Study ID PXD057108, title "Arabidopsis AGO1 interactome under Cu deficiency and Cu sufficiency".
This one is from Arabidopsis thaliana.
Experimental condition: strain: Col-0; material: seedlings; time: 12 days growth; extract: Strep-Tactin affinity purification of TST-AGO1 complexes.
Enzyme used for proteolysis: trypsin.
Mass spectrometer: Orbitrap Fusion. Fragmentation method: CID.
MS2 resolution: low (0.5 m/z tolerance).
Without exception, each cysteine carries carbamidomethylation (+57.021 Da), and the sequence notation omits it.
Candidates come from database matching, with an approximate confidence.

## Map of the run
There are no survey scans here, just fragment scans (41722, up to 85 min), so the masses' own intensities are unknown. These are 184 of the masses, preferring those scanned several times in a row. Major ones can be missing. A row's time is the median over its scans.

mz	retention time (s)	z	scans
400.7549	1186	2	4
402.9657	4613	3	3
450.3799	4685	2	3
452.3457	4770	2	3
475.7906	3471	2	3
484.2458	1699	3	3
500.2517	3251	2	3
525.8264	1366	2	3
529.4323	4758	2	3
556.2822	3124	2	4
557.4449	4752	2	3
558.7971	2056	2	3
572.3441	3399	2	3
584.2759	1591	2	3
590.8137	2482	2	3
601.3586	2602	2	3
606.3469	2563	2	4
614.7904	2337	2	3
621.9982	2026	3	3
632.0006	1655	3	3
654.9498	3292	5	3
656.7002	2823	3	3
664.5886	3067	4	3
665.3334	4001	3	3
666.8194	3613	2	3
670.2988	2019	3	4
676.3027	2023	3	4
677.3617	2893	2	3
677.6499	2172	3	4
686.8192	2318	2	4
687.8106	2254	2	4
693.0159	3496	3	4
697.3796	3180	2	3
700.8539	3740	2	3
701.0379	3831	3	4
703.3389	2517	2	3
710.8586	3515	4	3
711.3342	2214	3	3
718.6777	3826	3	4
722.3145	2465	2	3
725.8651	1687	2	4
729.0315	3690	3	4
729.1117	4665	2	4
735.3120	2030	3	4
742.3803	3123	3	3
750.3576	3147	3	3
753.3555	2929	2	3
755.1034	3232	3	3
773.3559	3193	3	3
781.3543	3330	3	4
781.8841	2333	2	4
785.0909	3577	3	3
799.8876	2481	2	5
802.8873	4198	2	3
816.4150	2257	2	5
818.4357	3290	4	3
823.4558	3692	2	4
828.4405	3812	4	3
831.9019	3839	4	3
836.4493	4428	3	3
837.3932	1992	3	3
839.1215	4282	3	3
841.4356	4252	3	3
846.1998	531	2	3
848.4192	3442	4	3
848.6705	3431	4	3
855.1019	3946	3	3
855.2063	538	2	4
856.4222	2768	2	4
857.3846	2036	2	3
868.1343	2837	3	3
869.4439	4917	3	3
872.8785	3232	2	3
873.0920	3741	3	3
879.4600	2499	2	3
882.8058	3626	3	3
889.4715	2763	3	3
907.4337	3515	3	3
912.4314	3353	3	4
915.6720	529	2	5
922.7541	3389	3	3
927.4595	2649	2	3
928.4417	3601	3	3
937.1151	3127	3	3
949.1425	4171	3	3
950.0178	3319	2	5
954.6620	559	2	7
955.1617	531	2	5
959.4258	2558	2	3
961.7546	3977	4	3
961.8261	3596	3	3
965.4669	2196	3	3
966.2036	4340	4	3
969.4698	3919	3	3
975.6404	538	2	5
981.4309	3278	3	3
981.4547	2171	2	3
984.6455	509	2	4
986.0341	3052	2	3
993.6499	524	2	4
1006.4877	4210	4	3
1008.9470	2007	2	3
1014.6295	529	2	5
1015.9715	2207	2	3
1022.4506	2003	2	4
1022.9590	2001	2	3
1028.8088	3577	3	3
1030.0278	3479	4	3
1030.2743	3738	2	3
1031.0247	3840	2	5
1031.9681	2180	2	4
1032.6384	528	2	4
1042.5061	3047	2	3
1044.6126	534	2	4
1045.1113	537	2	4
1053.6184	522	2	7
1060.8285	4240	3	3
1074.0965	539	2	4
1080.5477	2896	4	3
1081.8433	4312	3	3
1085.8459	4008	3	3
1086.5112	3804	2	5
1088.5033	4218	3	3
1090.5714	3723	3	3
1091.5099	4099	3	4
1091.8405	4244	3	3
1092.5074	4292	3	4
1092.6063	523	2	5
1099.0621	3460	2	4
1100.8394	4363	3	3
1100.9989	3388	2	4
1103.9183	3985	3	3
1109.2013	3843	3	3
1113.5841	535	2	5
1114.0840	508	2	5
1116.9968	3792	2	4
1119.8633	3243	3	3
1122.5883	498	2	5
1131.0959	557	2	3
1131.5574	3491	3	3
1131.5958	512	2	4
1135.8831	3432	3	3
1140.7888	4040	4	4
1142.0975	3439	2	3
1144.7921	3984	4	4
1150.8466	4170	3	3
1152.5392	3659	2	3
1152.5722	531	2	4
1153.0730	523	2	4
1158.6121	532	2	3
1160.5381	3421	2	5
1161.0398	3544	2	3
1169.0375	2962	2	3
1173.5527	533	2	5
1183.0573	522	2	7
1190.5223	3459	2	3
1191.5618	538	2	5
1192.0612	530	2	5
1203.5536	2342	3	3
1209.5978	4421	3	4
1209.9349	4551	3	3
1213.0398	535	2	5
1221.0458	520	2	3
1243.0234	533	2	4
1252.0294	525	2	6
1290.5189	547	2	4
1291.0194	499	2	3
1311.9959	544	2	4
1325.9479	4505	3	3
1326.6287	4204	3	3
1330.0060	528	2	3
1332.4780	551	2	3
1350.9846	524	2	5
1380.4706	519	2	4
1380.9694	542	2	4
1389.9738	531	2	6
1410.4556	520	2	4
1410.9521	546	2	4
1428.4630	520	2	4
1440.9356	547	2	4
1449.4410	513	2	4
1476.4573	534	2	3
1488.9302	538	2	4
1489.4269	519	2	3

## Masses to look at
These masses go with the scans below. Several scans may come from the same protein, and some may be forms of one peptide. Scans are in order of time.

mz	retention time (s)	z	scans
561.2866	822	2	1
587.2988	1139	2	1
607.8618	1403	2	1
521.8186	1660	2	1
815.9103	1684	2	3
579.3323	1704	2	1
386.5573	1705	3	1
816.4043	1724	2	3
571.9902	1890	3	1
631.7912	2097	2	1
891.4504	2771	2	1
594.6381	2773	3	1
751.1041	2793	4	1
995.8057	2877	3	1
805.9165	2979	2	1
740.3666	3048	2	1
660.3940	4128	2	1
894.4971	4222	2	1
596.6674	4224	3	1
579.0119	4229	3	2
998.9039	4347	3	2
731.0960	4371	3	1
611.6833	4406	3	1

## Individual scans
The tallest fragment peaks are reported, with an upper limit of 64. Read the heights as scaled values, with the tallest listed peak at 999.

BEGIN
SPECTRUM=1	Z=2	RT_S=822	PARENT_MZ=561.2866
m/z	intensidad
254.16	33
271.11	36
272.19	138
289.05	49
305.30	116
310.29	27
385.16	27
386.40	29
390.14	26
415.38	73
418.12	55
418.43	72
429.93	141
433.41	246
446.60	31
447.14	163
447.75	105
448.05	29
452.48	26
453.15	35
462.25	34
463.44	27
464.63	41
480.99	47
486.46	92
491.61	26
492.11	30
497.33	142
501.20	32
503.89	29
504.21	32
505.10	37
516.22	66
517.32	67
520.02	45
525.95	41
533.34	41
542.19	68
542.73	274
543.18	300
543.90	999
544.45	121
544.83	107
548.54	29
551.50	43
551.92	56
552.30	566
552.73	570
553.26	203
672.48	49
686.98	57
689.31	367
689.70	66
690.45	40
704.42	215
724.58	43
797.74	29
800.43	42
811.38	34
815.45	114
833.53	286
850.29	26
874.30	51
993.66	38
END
Match: CKEGVDKGTK
ID confidence: 99%
From: RanBD1 domain-containing protein (C24_LOCUS17670, A0A5S9XRF1)
Peak assignments:
305.30: y3
433.41: y4
548.54: y5
704.42: y7
833.53: y8
418.43: b3
689.31: b6
415.38: y4-H2O
815.45: y8-H2O
271.11: b2-H2O
272.19: b2-NH3
672.48: b6-NH3
800.43: b7-NH3
447.14: a4
552.73: prec-H2O^2+

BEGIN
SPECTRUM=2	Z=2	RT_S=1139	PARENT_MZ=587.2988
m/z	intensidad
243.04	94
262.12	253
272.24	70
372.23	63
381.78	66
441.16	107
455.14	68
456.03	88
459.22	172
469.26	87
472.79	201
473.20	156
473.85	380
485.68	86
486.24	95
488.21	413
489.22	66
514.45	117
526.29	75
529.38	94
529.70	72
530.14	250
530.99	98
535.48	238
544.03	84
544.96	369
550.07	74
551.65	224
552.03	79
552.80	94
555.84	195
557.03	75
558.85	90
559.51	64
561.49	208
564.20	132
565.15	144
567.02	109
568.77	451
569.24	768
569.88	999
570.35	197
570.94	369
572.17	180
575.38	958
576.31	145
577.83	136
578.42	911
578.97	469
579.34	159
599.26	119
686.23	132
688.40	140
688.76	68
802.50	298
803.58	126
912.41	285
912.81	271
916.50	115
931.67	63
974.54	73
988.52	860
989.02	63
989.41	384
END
Match: GKGENLSPESR
ID confidence: 99%
From: RanBD1 domain-containing protein (C24_LOCUS17670, A0A5S9XRF1)
Peak assignments:
262.12: y2
488.21: y4
575.38: y5
688.40: y6
802.50: y7
931.67: y8
988.52: y9
558.85: y10^2+
243.04: b3
372.23: b4
486.24: b5
599.26: b6
686.23: b7
912.41: b9
469.26: b5-NH3
578.42: prec-H2O^2+
489.22: y4 M+1
576.31: y5 M+1
803.58: y7 M+1

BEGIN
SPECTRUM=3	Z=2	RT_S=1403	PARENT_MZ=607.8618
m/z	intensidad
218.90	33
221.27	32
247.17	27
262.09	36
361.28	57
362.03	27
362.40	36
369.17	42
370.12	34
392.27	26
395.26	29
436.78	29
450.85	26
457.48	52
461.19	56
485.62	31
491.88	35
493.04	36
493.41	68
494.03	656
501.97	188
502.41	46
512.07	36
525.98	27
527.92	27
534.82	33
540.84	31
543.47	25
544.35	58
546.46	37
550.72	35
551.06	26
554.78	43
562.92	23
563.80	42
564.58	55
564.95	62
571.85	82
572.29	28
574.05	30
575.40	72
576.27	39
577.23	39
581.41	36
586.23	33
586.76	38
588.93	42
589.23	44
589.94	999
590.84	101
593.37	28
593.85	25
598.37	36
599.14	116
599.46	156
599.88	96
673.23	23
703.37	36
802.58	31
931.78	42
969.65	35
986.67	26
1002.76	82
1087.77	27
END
Match: LVAEVKNTNVK
ID confidence: 99%
From: RanBD1 domain-containing protein (C24_LOCUS17670, A0A5S9XRF1)
Peak assignments:
575.40: y5
802.58: y7
931.78: y8
1002.76: y9
501.97: y9^2+
969.65: b9
395.26: b4-H2O
599.14: prec-H2O^2+

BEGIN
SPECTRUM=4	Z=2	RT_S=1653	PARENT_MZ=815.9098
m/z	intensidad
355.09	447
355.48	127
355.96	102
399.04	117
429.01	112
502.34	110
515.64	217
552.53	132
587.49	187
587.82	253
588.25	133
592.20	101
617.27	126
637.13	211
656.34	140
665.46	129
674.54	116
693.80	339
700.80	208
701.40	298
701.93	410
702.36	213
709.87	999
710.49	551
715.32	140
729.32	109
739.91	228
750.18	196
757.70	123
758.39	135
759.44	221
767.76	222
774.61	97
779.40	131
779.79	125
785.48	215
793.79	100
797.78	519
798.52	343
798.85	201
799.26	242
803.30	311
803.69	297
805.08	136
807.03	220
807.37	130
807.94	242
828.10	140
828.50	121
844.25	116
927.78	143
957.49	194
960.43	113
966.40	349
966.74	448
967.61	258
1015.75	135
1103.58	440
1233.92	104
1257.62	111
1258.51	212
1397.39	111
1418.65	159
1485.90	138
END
Match: IVGEEHYETAQQVK
ID confidence: 99%
From: ATP synthase subunit beta, chloroplastic (atpB, P19366)
Peak assignments:
502.34: y4
674.54: y6
803.30: y7
966.74: y8
1103.58: y9
552.53: y9^2+
1418.65: y12
709.87: y12^2+
759.44: y13^2+
399.04: b4
665.46: b6
828.50: b7
957.49: b8
1257.62: b11
693.80: b12^2+
656.34: y6-H2O
785.48: y7-H2O
807.03: prec-H2O^2+
967.61: y8 M+1

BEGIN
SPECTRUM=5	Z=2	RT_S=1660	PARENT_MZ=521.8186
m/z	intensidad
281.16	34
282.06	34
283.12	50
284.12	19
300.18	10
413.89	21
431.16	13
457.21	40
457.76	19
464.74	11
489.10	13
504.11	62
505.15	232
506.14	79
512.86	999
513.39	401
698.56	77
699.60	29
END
Match: ESKPTILVR
ID confidence: 90%
From: RanBD1 domain-containing protein (C24_LOCUS17670, A0A5S9XRF1)
Peak assignments:
698.56: y6
413.89: y7^2+
457.21: y8^2+
512.86: prec-H2O^2+
699.60: y6 M+1

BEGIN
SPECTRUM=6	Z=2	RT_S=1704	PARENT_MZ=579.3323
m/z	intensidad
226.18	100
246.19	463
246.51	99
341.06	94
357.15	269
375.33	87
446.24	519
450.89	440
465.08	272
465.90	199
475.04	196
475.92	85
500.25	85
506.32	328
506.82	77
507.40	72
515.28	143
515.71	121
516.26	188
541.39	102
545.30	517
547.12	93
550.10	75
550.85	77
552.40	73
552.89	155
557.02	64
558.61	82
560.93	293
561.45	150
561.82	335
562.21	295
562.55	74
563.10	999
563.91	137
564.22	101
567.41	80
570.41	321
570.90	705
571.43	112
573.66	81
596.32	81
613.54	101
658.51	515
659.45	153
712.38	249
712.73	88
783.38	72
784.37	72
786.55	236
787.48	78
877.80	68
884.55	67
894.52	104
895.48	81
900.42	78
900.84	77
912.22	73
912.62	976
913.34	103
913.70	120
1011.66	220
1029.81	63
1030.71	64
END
Match: GAENKLVAEVK
ID confidence: 99%
From: RanBD1 domain-containing protein (C24_LOCUS17670, A0A5S9XRF1)
Peak assignments:
246.19: y2
375.33: y3
446.24: y4
545.30: y5
658.51: y6
786.55: y7
900.42: y8
450.89: y8^2+
1029.81: y9
515.28: y9^2+
550.85: y10^2+
500.25: b5
613.54: b6
712.38: b7
783.38: b8
912.62: b9
1011.66: b10
596.32: b6-NH3
894.52: b9-H2O
884.55: a9
357.15: y3-H2O or b7^2+
506.32: b10^2+ or y9-H2O^2+
570.41: prec-H2O^2+
659.45: y6 M+1
787.48: y7 M+1

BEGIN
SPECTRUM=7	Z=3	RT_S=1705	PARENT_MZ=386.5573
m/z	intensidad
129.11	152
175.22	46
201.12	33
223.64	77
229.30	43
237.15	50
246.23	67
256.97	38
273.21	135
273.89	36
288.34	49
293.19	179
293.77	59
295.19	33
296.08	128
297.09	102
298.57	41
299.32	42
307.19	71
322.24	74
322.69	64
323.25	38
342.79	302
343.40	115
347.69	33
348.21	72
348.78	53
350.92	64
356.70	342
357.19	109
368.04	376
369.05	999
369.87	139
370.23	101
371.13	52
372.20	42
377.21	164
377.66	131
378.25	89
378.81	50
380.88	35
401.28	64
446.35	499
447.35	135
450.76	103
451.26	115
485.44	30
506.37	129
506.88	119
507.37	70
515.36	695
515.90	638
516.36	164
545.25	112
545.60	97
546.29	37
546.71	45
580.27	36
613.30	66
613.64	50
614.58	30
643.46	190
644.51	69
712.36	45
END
Same neutral mass as scan 6, in a different charge state and at about the same time. Shared peaks include that scan's b6, b7, y2, y4, y5, y8^2+ and y9^2+.
Match: GAENKLVAEVK
ID confidence: 98%
From: RanBD1 domain-containing protein (C24_LOCUS17670, A0A5S9XRF1)
Peak assignments:
246.23: y2
446.35: y4
545.25: y5
273.21: y5^2+
451.26: y8^2+
515.36: y9^2+
368.04: y10^3+
129.11: b2
613.30: b6
307.19: b6^2+
712.36: b7
356.70: b7^2+
506.37: b10^2+ or y9-H2O^2+
447.35: y4 M+1

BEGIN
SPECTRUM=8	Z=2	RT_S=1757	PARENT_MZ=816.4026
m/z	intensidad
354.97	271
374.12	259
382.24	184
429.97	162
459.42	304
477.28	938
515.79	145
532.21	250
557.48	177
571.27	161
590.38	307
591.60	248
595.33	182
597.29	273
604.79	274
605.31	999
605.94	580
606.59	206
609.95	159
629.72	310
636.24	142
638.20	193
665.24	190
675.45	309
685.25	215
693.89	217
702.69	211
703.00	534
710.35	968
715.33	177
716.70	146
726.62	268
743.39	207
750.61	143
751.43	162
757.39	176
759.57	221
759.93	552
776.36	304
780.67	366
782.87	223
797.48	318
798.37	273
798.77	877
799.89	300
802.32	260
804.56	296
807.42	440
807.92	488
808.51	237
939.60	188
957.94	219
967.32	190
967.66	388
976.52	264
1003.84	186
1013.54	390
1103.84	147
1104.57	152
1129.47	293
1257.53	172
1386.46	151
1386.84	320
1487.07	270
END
Against scan 4, the neutral mass is about 0.99 Da heavier. The peaks in common include scan 4's b6, b11, y12^2+ and y13^2+.
Match: IVGEEHYETAQQ(+0.98)VK
ID confidence: 50%
Runners-up: IVGEEHYETAQ(+0.98)QVK [45%]
From: ATP synthase subunit beta, chloroplastic (atpB, P19366)
Peak assignments (top candidate):
675.45: y6
804.56: y7
967.66: y8
1104.57: y9
710.35: y12^2+
759.93: y13^2+
665.24: b6
1129.47: b10
1257.53: b11
629.72: b11^2+
1386.84: b12
557.48: y5-NH3
939.60: b8-H2O
807.42: prec-H2O^2+

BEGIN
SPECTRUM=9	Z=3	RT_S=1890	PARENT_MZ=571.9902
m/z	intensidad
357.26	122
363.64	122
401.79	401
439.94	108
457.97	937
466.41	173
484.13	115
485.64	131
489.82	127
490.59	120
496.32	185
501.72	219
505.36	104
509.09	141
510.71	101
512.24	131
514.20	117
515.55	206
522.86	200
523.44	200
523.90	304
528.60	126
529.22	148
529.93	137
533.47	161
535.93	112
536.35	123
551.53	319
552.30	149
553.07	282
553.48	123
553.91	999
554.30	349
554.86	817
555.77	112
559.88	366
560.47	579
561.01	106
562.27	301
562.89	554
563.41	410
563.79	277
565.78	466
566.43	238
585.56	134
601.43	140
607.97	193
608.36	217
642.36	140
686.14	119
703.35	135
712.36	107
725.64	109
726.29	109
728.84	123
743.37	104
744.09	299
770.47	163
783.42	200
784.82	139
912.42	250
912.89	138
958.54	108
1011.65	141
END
Against scan 6, the neutral mass is about 556.30 Da heavier. Recurring here: scan 6's b7, b8, b9 and b10. Shifted by that mass, divided by the ion's charge: that scan's y8^2+ to 728.84 (y13^2+ here).
Match: GAENKLVAEVKNTNVK
ID confidence: 99%
From: RanBD1 domain-containing protein (C24_LOCUS17670, A0A5S9XRF1)
Peak assignments:
703.35: y6
401.79: y7^2+
466.41: y8^2+
501.72: y9^2+
551.53: y10^2+
607.97: y11^2+
728.84: y13^2+
712.36: b7
783.42: b8
912.42: b9
1011.65: b10

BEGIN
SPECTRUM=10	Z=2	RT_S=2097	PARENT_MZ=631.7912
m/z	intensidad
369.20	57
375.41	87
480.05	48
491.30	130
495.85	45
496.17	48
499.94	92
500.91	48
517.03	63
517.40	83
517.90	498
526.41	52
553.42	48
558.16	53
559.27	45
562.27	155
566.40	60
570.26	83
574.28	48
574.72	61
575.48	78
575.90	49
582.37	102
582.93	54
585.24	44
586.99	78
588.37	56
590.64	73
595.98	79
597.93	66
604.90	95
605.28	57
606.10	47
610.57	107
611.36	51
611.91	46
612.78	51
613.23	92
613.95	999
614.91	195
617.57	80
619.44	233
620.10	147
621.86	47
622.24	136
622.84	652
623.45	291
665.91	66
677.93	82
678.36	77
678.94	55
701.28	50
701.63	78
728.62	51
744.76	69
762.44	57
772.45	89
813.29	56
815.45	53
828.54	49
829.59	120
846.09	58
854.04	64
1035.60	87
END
Match: CLCGAPLPSCK
ID confidence: 90%
From: Polygalacturonase inhibitor 2 (PGIP2, Q9M5J8)
Peak assignments:
829.59: y8
562.27: b5
491.30: y4 or b4
772.45: y7 or b7
622.84: prec-H2O^2+

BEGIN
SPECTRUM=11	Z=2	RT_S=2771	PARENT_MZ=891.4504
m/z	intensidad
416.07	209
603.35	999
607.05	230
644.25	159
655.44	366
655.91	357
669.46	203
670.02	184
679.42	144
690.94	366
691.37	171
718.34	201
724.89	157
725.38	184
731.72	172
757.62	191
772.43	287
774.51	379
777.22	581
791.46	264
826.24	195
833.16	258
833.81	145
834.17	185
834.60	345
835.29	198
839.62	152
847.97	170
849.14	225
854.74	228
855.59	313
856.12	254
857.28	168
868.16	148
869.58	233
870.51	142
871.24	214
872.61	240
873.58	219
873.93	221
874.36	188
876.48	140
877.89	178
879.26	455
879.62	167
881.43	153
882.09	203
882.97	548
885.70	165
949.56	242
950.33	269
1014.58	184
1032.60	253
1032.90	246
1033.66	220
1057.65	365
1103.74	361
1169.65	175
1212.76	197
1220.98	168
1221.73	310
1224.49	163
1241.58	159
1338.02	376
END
Match: SNNEPHAFLQVEALGR
ID confidence: 99%
From: Protein PAT1 homolog (PAT1, Q0WPK4)
Peak assignments:
644.25: y6
772.43: y7
885.70: y8
1032.60: y9
1103.74: y10
1338.02: y12
669.46: y12^2+
679.42: b6

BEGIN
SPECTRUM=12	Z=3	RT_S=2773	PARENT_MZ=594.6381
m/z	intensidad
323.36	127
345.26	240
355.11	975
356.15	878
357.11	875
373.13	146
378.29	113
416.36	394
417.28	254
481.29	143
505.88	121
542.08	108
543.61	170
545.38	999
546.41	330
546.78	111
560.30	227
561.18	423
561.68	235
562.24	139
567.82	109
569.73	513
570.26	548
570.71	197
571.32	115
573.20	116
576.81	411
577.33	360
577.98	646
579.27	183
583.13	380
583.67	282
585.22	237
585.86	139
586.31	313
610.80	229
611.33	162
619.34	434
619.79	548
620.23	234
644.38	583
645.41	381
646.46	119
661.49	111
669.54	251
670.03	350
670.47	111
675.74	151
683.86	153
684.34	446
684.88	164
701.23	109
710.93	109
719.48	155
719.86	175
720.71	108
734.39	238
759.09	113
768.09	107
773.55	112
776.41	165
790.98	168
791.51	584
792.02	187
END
Match: SNNEPHAFLQVEALGR
ID confidence: 99%
From: Protein PAT1 homolog (PAT1, Q0WPK4)
Peak assignments:
345.26: y3
416.36: y4
545.38: y5
644.38: y6
669.54: y12^2+
790.98: y14^2+
505.88: b9^2+
570.26: b10^2+
619.79: b11^2+
683.86: b12^2+
719.48: b13^2+
546.41: y5 M+1

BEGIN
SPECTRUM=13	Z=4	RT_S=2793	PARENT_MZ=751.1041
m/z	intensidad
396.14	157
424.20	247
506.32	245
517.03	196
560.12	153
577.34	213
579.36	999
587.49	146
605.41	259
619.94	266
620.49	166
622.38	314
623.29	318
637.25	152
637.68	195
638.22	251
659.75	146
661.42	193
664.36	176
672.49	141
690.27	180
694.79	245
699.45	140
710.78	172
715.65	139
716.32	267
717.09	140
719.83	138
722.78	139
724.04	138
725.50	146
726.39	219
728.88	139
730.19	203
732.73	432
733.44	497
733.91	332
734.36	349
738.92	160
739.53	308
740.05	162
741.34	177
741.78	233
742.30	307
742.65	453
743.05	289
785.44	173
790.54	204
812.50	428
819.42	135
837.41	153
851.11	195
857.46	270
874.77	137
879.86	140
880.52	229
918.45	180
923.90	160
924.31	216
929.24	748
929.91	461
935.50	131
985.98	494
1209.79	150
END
Match: TREGNDLYMEM(+15.99)KESGVINEQNLAESK
ID confidence: 40%
Runners-up: TREGNDLYMEM(+15.99)KESGVINEQNIAESK [40%]; TREGNDLYM(+15.99)EMKESGVINEQNLAESK [20%]
From: ATP synthase subunit beta, chloroplastic (atpB, P19366)
Peak assignments (top candidate):
661.42: y6
918.45: y8
694.79: y13^2+
739.53: y19^3+
605.41: b10^2+
851.11: b14^2+
929.24: b16^2+

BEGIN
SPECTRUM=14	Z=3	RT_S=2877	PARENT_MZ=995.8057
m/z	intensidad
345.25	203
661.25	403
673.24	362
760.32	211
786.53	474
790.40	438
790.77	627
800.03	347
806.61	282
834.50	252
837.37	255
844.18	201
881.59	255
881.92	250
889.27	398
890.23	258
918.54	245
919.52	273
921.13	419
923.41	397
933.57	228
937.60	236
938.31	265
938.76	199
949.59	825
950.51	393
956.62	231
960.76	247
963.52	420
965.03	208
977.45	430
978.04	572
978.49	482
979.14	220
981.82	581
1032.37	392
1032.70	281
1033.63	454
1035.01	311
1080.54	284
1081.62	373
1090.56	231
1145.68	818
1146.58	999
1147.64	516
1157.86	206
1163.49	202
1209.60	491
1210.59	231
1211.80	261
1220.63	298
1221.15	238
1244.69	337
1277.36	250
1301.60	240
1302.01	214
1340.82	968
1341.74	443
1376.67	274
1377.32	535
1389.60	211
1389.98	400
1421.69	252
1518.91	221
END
Match: TREGNDLYMEMKESGVINEQNLAESK
ID confidence: 50%
Runners-up: TREGNDLYMEMKESGVINEQNIAESK [50%]
From: ATP synthase subunit beta, chloroplastic (atpB, P19366)
Peak assignments (top candidate):
661.25: y6
918.54: y8
1032.37: y9
1145.68: y10
1244.69: y11
1301.60: y12
889.27: y16^2+
673.24: b6
786.53: b7
949.59: b8
1080.54: b9
1209.60: b10
1340.82: b11
921.13: b16^2+
977.45: b17^2+
1163.49: b20^2+
1376.67: b24^2+
345.25: y3-H2O
950.51: b8 M+1
1210.59: b10 M+1
1341.74: b11 M+1

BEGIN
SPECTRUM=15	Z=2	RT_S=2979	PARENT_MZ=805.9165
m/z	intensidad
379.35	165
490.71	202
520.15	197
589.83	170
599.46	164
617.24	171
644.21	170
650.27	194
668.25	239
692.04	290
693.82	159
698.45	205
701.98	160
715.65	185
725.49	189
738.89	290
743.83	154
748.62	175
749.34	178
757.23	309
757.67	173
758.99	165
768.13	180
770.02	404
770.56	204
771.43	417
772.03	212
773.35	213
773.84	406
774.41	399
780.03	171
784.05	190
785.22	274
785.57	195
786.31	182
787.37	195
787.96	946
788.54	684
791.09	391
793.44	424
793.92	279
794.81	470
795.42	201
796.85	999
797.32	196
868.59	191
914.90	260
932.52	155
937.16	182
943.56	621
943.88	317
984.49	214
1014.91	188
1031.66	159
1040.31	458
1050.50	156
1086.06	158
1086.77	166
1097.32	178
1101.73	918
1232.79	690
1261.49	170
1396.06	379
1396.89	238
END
Match: SKYMSAGEIENILR
ID confidence: 99%
From: Protein PAT1 homolog (PAT1, Q0WPK4)
Peak assignments:
757.67: y6
943.56: y8
1014.91: y9
1101.73: y10
1232.79: y11
617.24: y11^2+
1396.06: y12
698.45: y12^2+
379.35: b3
668.25: b6
725.49: b7
868.59: y7-H2O
796.85: prec-H2O^2+
1396.89: y12 M+1

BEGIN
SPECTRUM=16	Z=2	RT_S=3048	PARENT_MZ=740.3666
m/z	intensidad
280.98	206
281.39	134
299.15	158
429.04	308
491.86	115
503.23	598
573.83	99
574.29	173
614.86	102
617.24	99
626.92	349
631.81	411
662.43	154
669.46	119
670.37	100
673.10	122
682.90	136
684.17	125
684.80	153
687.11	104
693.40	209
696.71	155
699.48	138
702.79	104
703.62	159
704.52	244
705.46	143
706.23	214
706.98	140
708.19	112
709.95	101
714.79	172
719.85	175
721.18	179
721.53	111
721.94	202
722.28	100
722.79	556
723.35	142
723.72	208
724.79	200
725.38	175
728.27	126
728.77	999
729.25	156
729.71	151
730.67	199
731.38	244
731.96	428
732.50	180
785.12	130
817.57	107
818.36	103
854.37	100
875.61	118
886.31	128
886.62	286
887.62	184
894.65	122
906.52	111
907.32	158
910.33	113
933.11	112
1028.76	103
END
Match: AFDFISDHLTSAR
ID confidence: 90%
From: Protein MODIFIED TRANSPORT TO THE VACUOLE 1 (MTV1, Q9C5H4)
Peak assignments:
886.62: y8
631.81: y11^2+
731.38: prec-H2O^2+
887.62: y8 M+1

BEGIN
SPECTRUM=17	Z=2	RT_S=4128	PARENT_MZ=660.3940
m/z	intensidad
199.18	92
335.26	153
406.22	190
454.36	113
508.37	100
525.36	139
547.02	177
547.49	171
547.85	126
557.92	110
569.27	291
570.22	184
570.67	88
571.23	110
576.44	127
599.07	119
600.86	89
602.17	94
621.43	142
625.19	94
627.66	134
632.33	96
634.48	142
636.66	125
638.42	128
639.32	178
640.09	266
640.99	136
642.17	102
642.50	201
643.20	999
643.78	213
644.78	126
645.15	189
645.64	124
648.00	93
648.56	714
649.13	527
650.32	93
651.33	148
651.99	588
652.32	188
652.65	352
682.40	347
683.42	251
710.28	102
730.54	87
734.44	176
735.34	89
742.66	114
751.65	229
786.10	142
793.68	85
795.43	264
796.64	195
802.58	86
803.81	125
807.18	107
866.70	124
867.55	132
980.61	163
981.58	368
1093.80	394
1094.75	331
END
Match: LLLNALLYAGMK
ID confidence: 99%
From: RanBD1 domain-containing protein (C24_LOCUS17670, A0A5S9XRF1)
Peak assignments:
335.26: y3
406.22: y4
569.27: y5
682.40: y6
795.43: y7
980.61: y9
1093.80: y10
547.49: y10^2+
454.36: b4
525.36: b5
638.42: b6
751.65: b7
508.37: b5-NH3
621.43: b6-NH3
199.18: a2
651.33: prec-H2O^2+
1094.75: y10 M+1

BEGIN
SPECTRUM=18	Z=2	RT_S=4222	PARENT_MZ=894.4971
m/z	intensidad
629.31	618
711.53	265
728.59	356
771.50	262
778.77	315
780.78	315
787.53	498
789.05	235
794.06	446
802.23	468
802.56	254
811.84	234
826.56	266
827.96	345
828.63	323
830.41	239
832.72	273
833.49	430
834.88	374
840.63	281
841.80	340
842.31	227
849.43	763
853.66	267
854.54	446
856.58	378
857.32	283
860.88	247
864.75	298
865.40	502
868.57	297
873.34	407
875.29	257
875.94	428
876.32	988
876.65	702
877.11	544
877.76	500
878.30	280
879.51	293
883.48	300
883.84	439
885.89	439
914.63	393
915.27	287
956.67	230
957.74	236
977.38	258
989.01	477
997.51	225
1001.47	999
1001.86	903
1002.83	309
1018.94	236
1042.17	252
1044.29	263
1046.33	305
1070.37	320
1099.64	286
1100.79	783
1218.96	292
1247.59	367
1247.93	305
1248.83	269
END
Match: ALNNQFVSWVQLQLK
ID confidence: 99%
From: RanBD1 domain-containing protein (C24_LOCUS17670, A0A5S9XRF1)
Peak assignments:
629.31: y5
728.59: y6
914.63: y7
1001.47: y8
1100.79: y9
1247.59: y10
802.56: y13^2+
787.53: b7
711.53: y6-NH3
885.89: prec-H2O^2+

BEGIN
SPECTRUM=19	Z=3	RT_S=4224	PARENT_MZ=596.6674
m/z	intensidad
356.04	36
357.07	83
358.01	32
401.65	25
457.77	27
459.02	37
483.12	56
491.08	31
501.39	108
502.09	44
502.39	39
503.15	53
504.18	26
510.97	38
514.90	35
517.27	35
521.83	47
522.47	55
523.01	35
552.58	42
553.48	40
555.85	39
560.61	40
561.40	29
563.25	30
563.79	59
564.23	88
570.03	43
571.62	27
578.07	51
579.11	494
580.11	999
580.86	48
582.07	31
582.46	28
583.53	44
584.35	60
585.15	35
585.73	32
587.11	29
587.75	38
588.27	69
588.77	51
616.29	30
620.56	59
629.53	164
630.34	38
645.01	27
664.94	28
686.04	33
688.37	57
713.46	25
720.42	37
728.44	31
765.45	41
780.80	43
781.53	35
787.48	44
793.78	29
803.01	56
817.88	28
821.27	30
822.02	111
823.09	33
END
Same neutral mass as scan 18, at another charge and at about the same time. Recurring here: that scan's b7, y5 and y6.
Match: ALNNQFVSWVQLQLK
ID confidence: 90%
From: RanBD1 domain-containing protein (C24_LOCUS17670, A0A5S9XRF1)
Peak assignments:
501.39: y4
629.53: y5
728.44: y6
787.48: b7
580.11: b10^2+
630.34: y5 M+1

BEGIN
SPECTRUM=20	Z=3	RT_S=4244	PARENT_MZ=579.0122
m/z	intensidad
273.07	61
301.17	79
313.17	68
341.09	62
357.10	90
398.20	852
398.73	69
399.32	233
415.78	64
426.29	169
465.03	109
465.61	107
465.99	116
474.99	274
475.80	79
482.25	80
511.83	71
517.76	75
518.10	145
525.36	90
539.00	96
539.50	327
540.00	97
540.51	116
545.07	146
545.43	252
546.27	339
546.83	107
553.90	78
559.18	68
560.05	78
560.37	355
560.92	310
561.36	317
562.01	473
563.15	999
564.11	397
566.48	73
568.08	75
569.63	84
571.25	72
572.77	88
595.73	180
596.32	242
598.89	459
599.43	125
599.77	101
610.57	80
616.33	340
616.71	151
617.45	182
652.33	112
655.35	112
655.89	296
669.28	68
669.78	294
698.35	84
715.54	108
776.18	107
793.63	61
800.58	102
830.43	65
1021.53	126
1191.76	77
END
Match: IAQIIGPVLDVAFPPGK
ID confidence: 99%
From: ATP synthase subunit beta, chloroplastic (atpB, P19366)
Peak assignments:
301.17: y3
398.20: y4
545.43: y5
273.07: y5^2+
616.33: y6
715.54: y7
830.43: y8
415.78: y8^2+
598.89: y12^2+
655.35: y13^2+
776.18: y15^2+
313.17: b3
426.29: b4
539.50: b5
596.32: b6
560.37: b11^2+
595.73: b12^2+
669.78: b13^2+
698.35: y7-NH3

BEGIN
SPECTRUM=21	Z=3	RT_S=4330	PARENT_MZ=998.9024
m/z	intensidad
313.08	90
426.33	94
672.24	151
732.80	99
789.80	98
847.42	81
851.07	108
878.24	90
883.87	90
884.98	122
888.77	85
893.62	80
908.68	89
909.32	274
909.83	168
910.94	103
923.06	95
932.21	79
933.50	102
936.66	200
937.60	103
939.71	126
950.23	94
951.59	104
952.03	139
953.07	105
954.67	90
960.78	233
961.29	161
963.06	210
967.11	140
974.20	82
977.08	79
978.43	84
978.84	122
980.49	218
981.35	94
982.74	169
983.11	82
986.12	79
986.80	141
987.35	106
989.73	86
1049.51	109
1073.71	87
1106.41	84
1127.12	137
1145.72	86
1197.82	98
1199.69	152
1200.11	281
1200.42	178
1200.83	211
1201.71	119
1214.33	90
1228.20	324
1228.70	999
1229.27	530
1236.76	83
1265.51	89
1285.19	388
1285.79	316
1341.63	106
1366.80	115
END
Match: no reliable match

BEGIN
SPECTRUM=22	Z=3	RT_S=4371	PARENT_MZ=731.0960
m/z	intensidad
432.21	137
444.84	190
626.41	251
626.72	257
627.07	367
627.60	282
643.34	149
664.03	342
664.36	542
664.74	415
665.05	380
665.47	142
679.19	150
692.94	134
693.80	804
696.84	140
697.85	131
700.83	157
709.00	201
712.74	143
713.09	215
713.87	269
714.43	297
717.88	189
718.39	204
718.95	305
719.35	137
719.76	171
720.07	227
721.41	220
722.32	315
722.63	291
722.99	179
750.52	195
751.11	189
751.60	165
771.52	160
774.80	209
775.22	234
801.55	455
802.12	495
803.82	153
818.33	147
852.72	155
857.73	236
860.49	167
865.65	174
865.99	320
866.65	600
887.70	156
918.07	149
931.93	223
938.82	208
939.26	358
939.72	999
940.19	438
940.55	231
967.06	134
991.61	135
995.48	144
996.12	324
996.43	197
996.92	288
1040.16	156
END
Match: LSIFETGIKVVDLLAPYRR isolated at M+1
ID confidence: 70%
Runners-up: other [30%]
From: ATP synthase subunit beta, chloroplastic (atpB, P19366), if the peptide is right
Peak assignments:
722.32: y12^2+
750.52: y13^2+
865.99: y15^2+
939.26: y16^2+
995.48: y17^2+
664.36: y17^3+

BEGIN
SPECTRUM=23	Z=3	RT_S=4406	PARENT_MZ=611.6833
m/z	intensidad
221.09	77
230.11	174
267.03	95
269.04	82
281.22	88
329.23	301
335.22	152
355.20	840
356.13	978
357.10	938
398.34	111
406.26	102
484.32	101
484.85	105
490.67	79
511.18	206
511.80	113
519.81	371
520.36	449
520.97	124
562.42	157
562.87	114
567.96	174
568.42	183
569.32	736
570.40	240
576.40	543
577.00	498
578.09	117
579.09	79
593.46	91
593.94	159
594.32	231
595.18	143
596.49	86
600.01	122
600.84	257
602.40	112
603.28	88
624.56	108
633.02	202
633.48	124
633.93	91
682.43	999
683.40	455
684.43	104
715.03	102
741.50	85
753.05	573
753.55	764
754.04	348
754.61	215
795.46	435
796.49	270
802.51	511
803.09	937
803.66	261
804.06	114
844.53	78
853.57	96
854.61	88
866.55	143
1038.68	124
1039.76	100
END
Relative to scan 17, the neutral mass is about 513.25 Da heavier. Shared peaks include scan 17's y3, y4, y5, y6 and y7. Moved by the same mass: that scan's b5 to 1038.68 (b10 here).
Match: NDVGKLLLNALLYAGMK
ID confidence: 99%
From: RanBD1 domain-containing protein (C24_LOCUS17670, A0A5S9XRF1)
Peak assignments:
335.22: y3
406.26: y4
569.32: y5
682.43: y6
795.46: y7
398.34: y7^2+
866.55: y8
490.67: y9^2+
753.05: y14^2+
802.51: y15^2+
230.11: b2
329.23: b3
853.57: b8
484.32: b9^2+
1038.68: b10
519.81: b10^2+
576.40: b11^2+
633.02: b12^2+
570.40: y5 M+1
683.40: y6 M+1
796.49: y7 M+1
1039.76: b10 M+1

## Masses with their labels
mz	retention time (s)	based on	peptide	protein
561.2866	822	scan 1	CKEGVDKGTK	RanBD1 domain-containing protein (A0A5S9XRF1)
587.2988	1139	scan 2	GKGENLSPESR	RanBD1 domain-containing protein (A0A5S9XRF1)
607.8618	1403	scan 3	LVAEVKNTNVK	RanBD1 domain-containing protein (A0A5S9XRF1)
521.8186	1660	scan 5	ESKPTILVR	RanBD1 domain-containing protein (A0A5S9XRF1)
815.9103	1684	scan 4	IVGEEHYETAQQVK	atpB
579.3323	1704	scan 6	GAENKLVAEVK	RanBD1 domain-containing protein (A0A5S9XRF1)
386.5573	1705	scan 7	GAENKLVAEVK	RanBD1 domain-containing protein (A0A5S9XRF1)
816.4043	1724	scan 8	IVGEEHYETAQQ(+0.98)VK (site uncertain)	atpB
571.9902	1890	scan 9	GAENKLVAEVKNTNVK	RanBD1 domain-containing protein (A0A5S9XRF1)
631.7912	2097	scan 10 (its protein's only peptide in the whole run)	CLCGAPLPSCK	PGIP2 (rests on one peptide)
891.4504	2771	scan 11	SNNEPHAFLQVEALGR	PAT1
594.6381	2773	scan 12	SNNEPHAFLQVEALGR	PAT1
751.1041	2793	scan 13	TREGNDLYMEM(+15.99)KESGVINEQNLAESK (site uncertain)	atpB
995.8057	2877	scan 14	TREGNDLYMEMKESGVINEQNLAESK (I or L uncertain)	atpB
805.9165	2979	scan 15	SKYMSAGEIENILR	PAT1
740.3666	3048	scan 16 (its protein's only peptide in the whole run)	AFDFISDHLTSAR	MTV1 (rests on one peptide)
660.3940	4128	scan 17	LLLNALLYAGMK	RanBD1 domain-containing protein (A0A5S9XRF1)
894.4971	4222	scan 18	ALNNQFVSWVQLQLK	RanBD1 domain-containing protein (A0A5S9XRF1)
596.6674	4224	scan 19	ALNNQFVSWVQLQLK	RanBD1 domain-containing protein (A0A5S9XRF1)
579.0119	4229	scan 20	IAQIIGPVLDVAFPPGK	atpB
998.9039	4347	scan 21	unassigned	-
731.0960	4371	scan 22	LSIFETGIKVVDLLAPYRR isolated at M+1 (uncertain)	atpB, if the peptide is right
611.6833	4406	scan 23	NDVGKLLLNALLYAGMK	RanBD1 domain-containing protein (A0A5S9XRF1)

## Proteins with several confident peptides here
- Scans 1, 2, 3, 5, 6, 7, 9, 17, 18, 19 and 23: 9 peptides of RanBD1 domain-containing protein (C24_LOCUS17670, A0A5S9XRF1). These scans cover residues 61-75, 112-138 and 357-392 of its 443 residues.
- Scans 4, 8, 13, 14 and 20: 3 peptides of ATP synthase subunit beta, chloroplastic (atpB, P19366). These scans cover residues 23-39, 206-231 and 379-392 of its 498 residues. Scan 22 may belong here too.
- Scans 11, 12 and 15: 2 peptides of Protein PAT1 homolog (PAT1, Q0WPK4). These scans cover residues 389-402 and 451-466 of its 793 residues.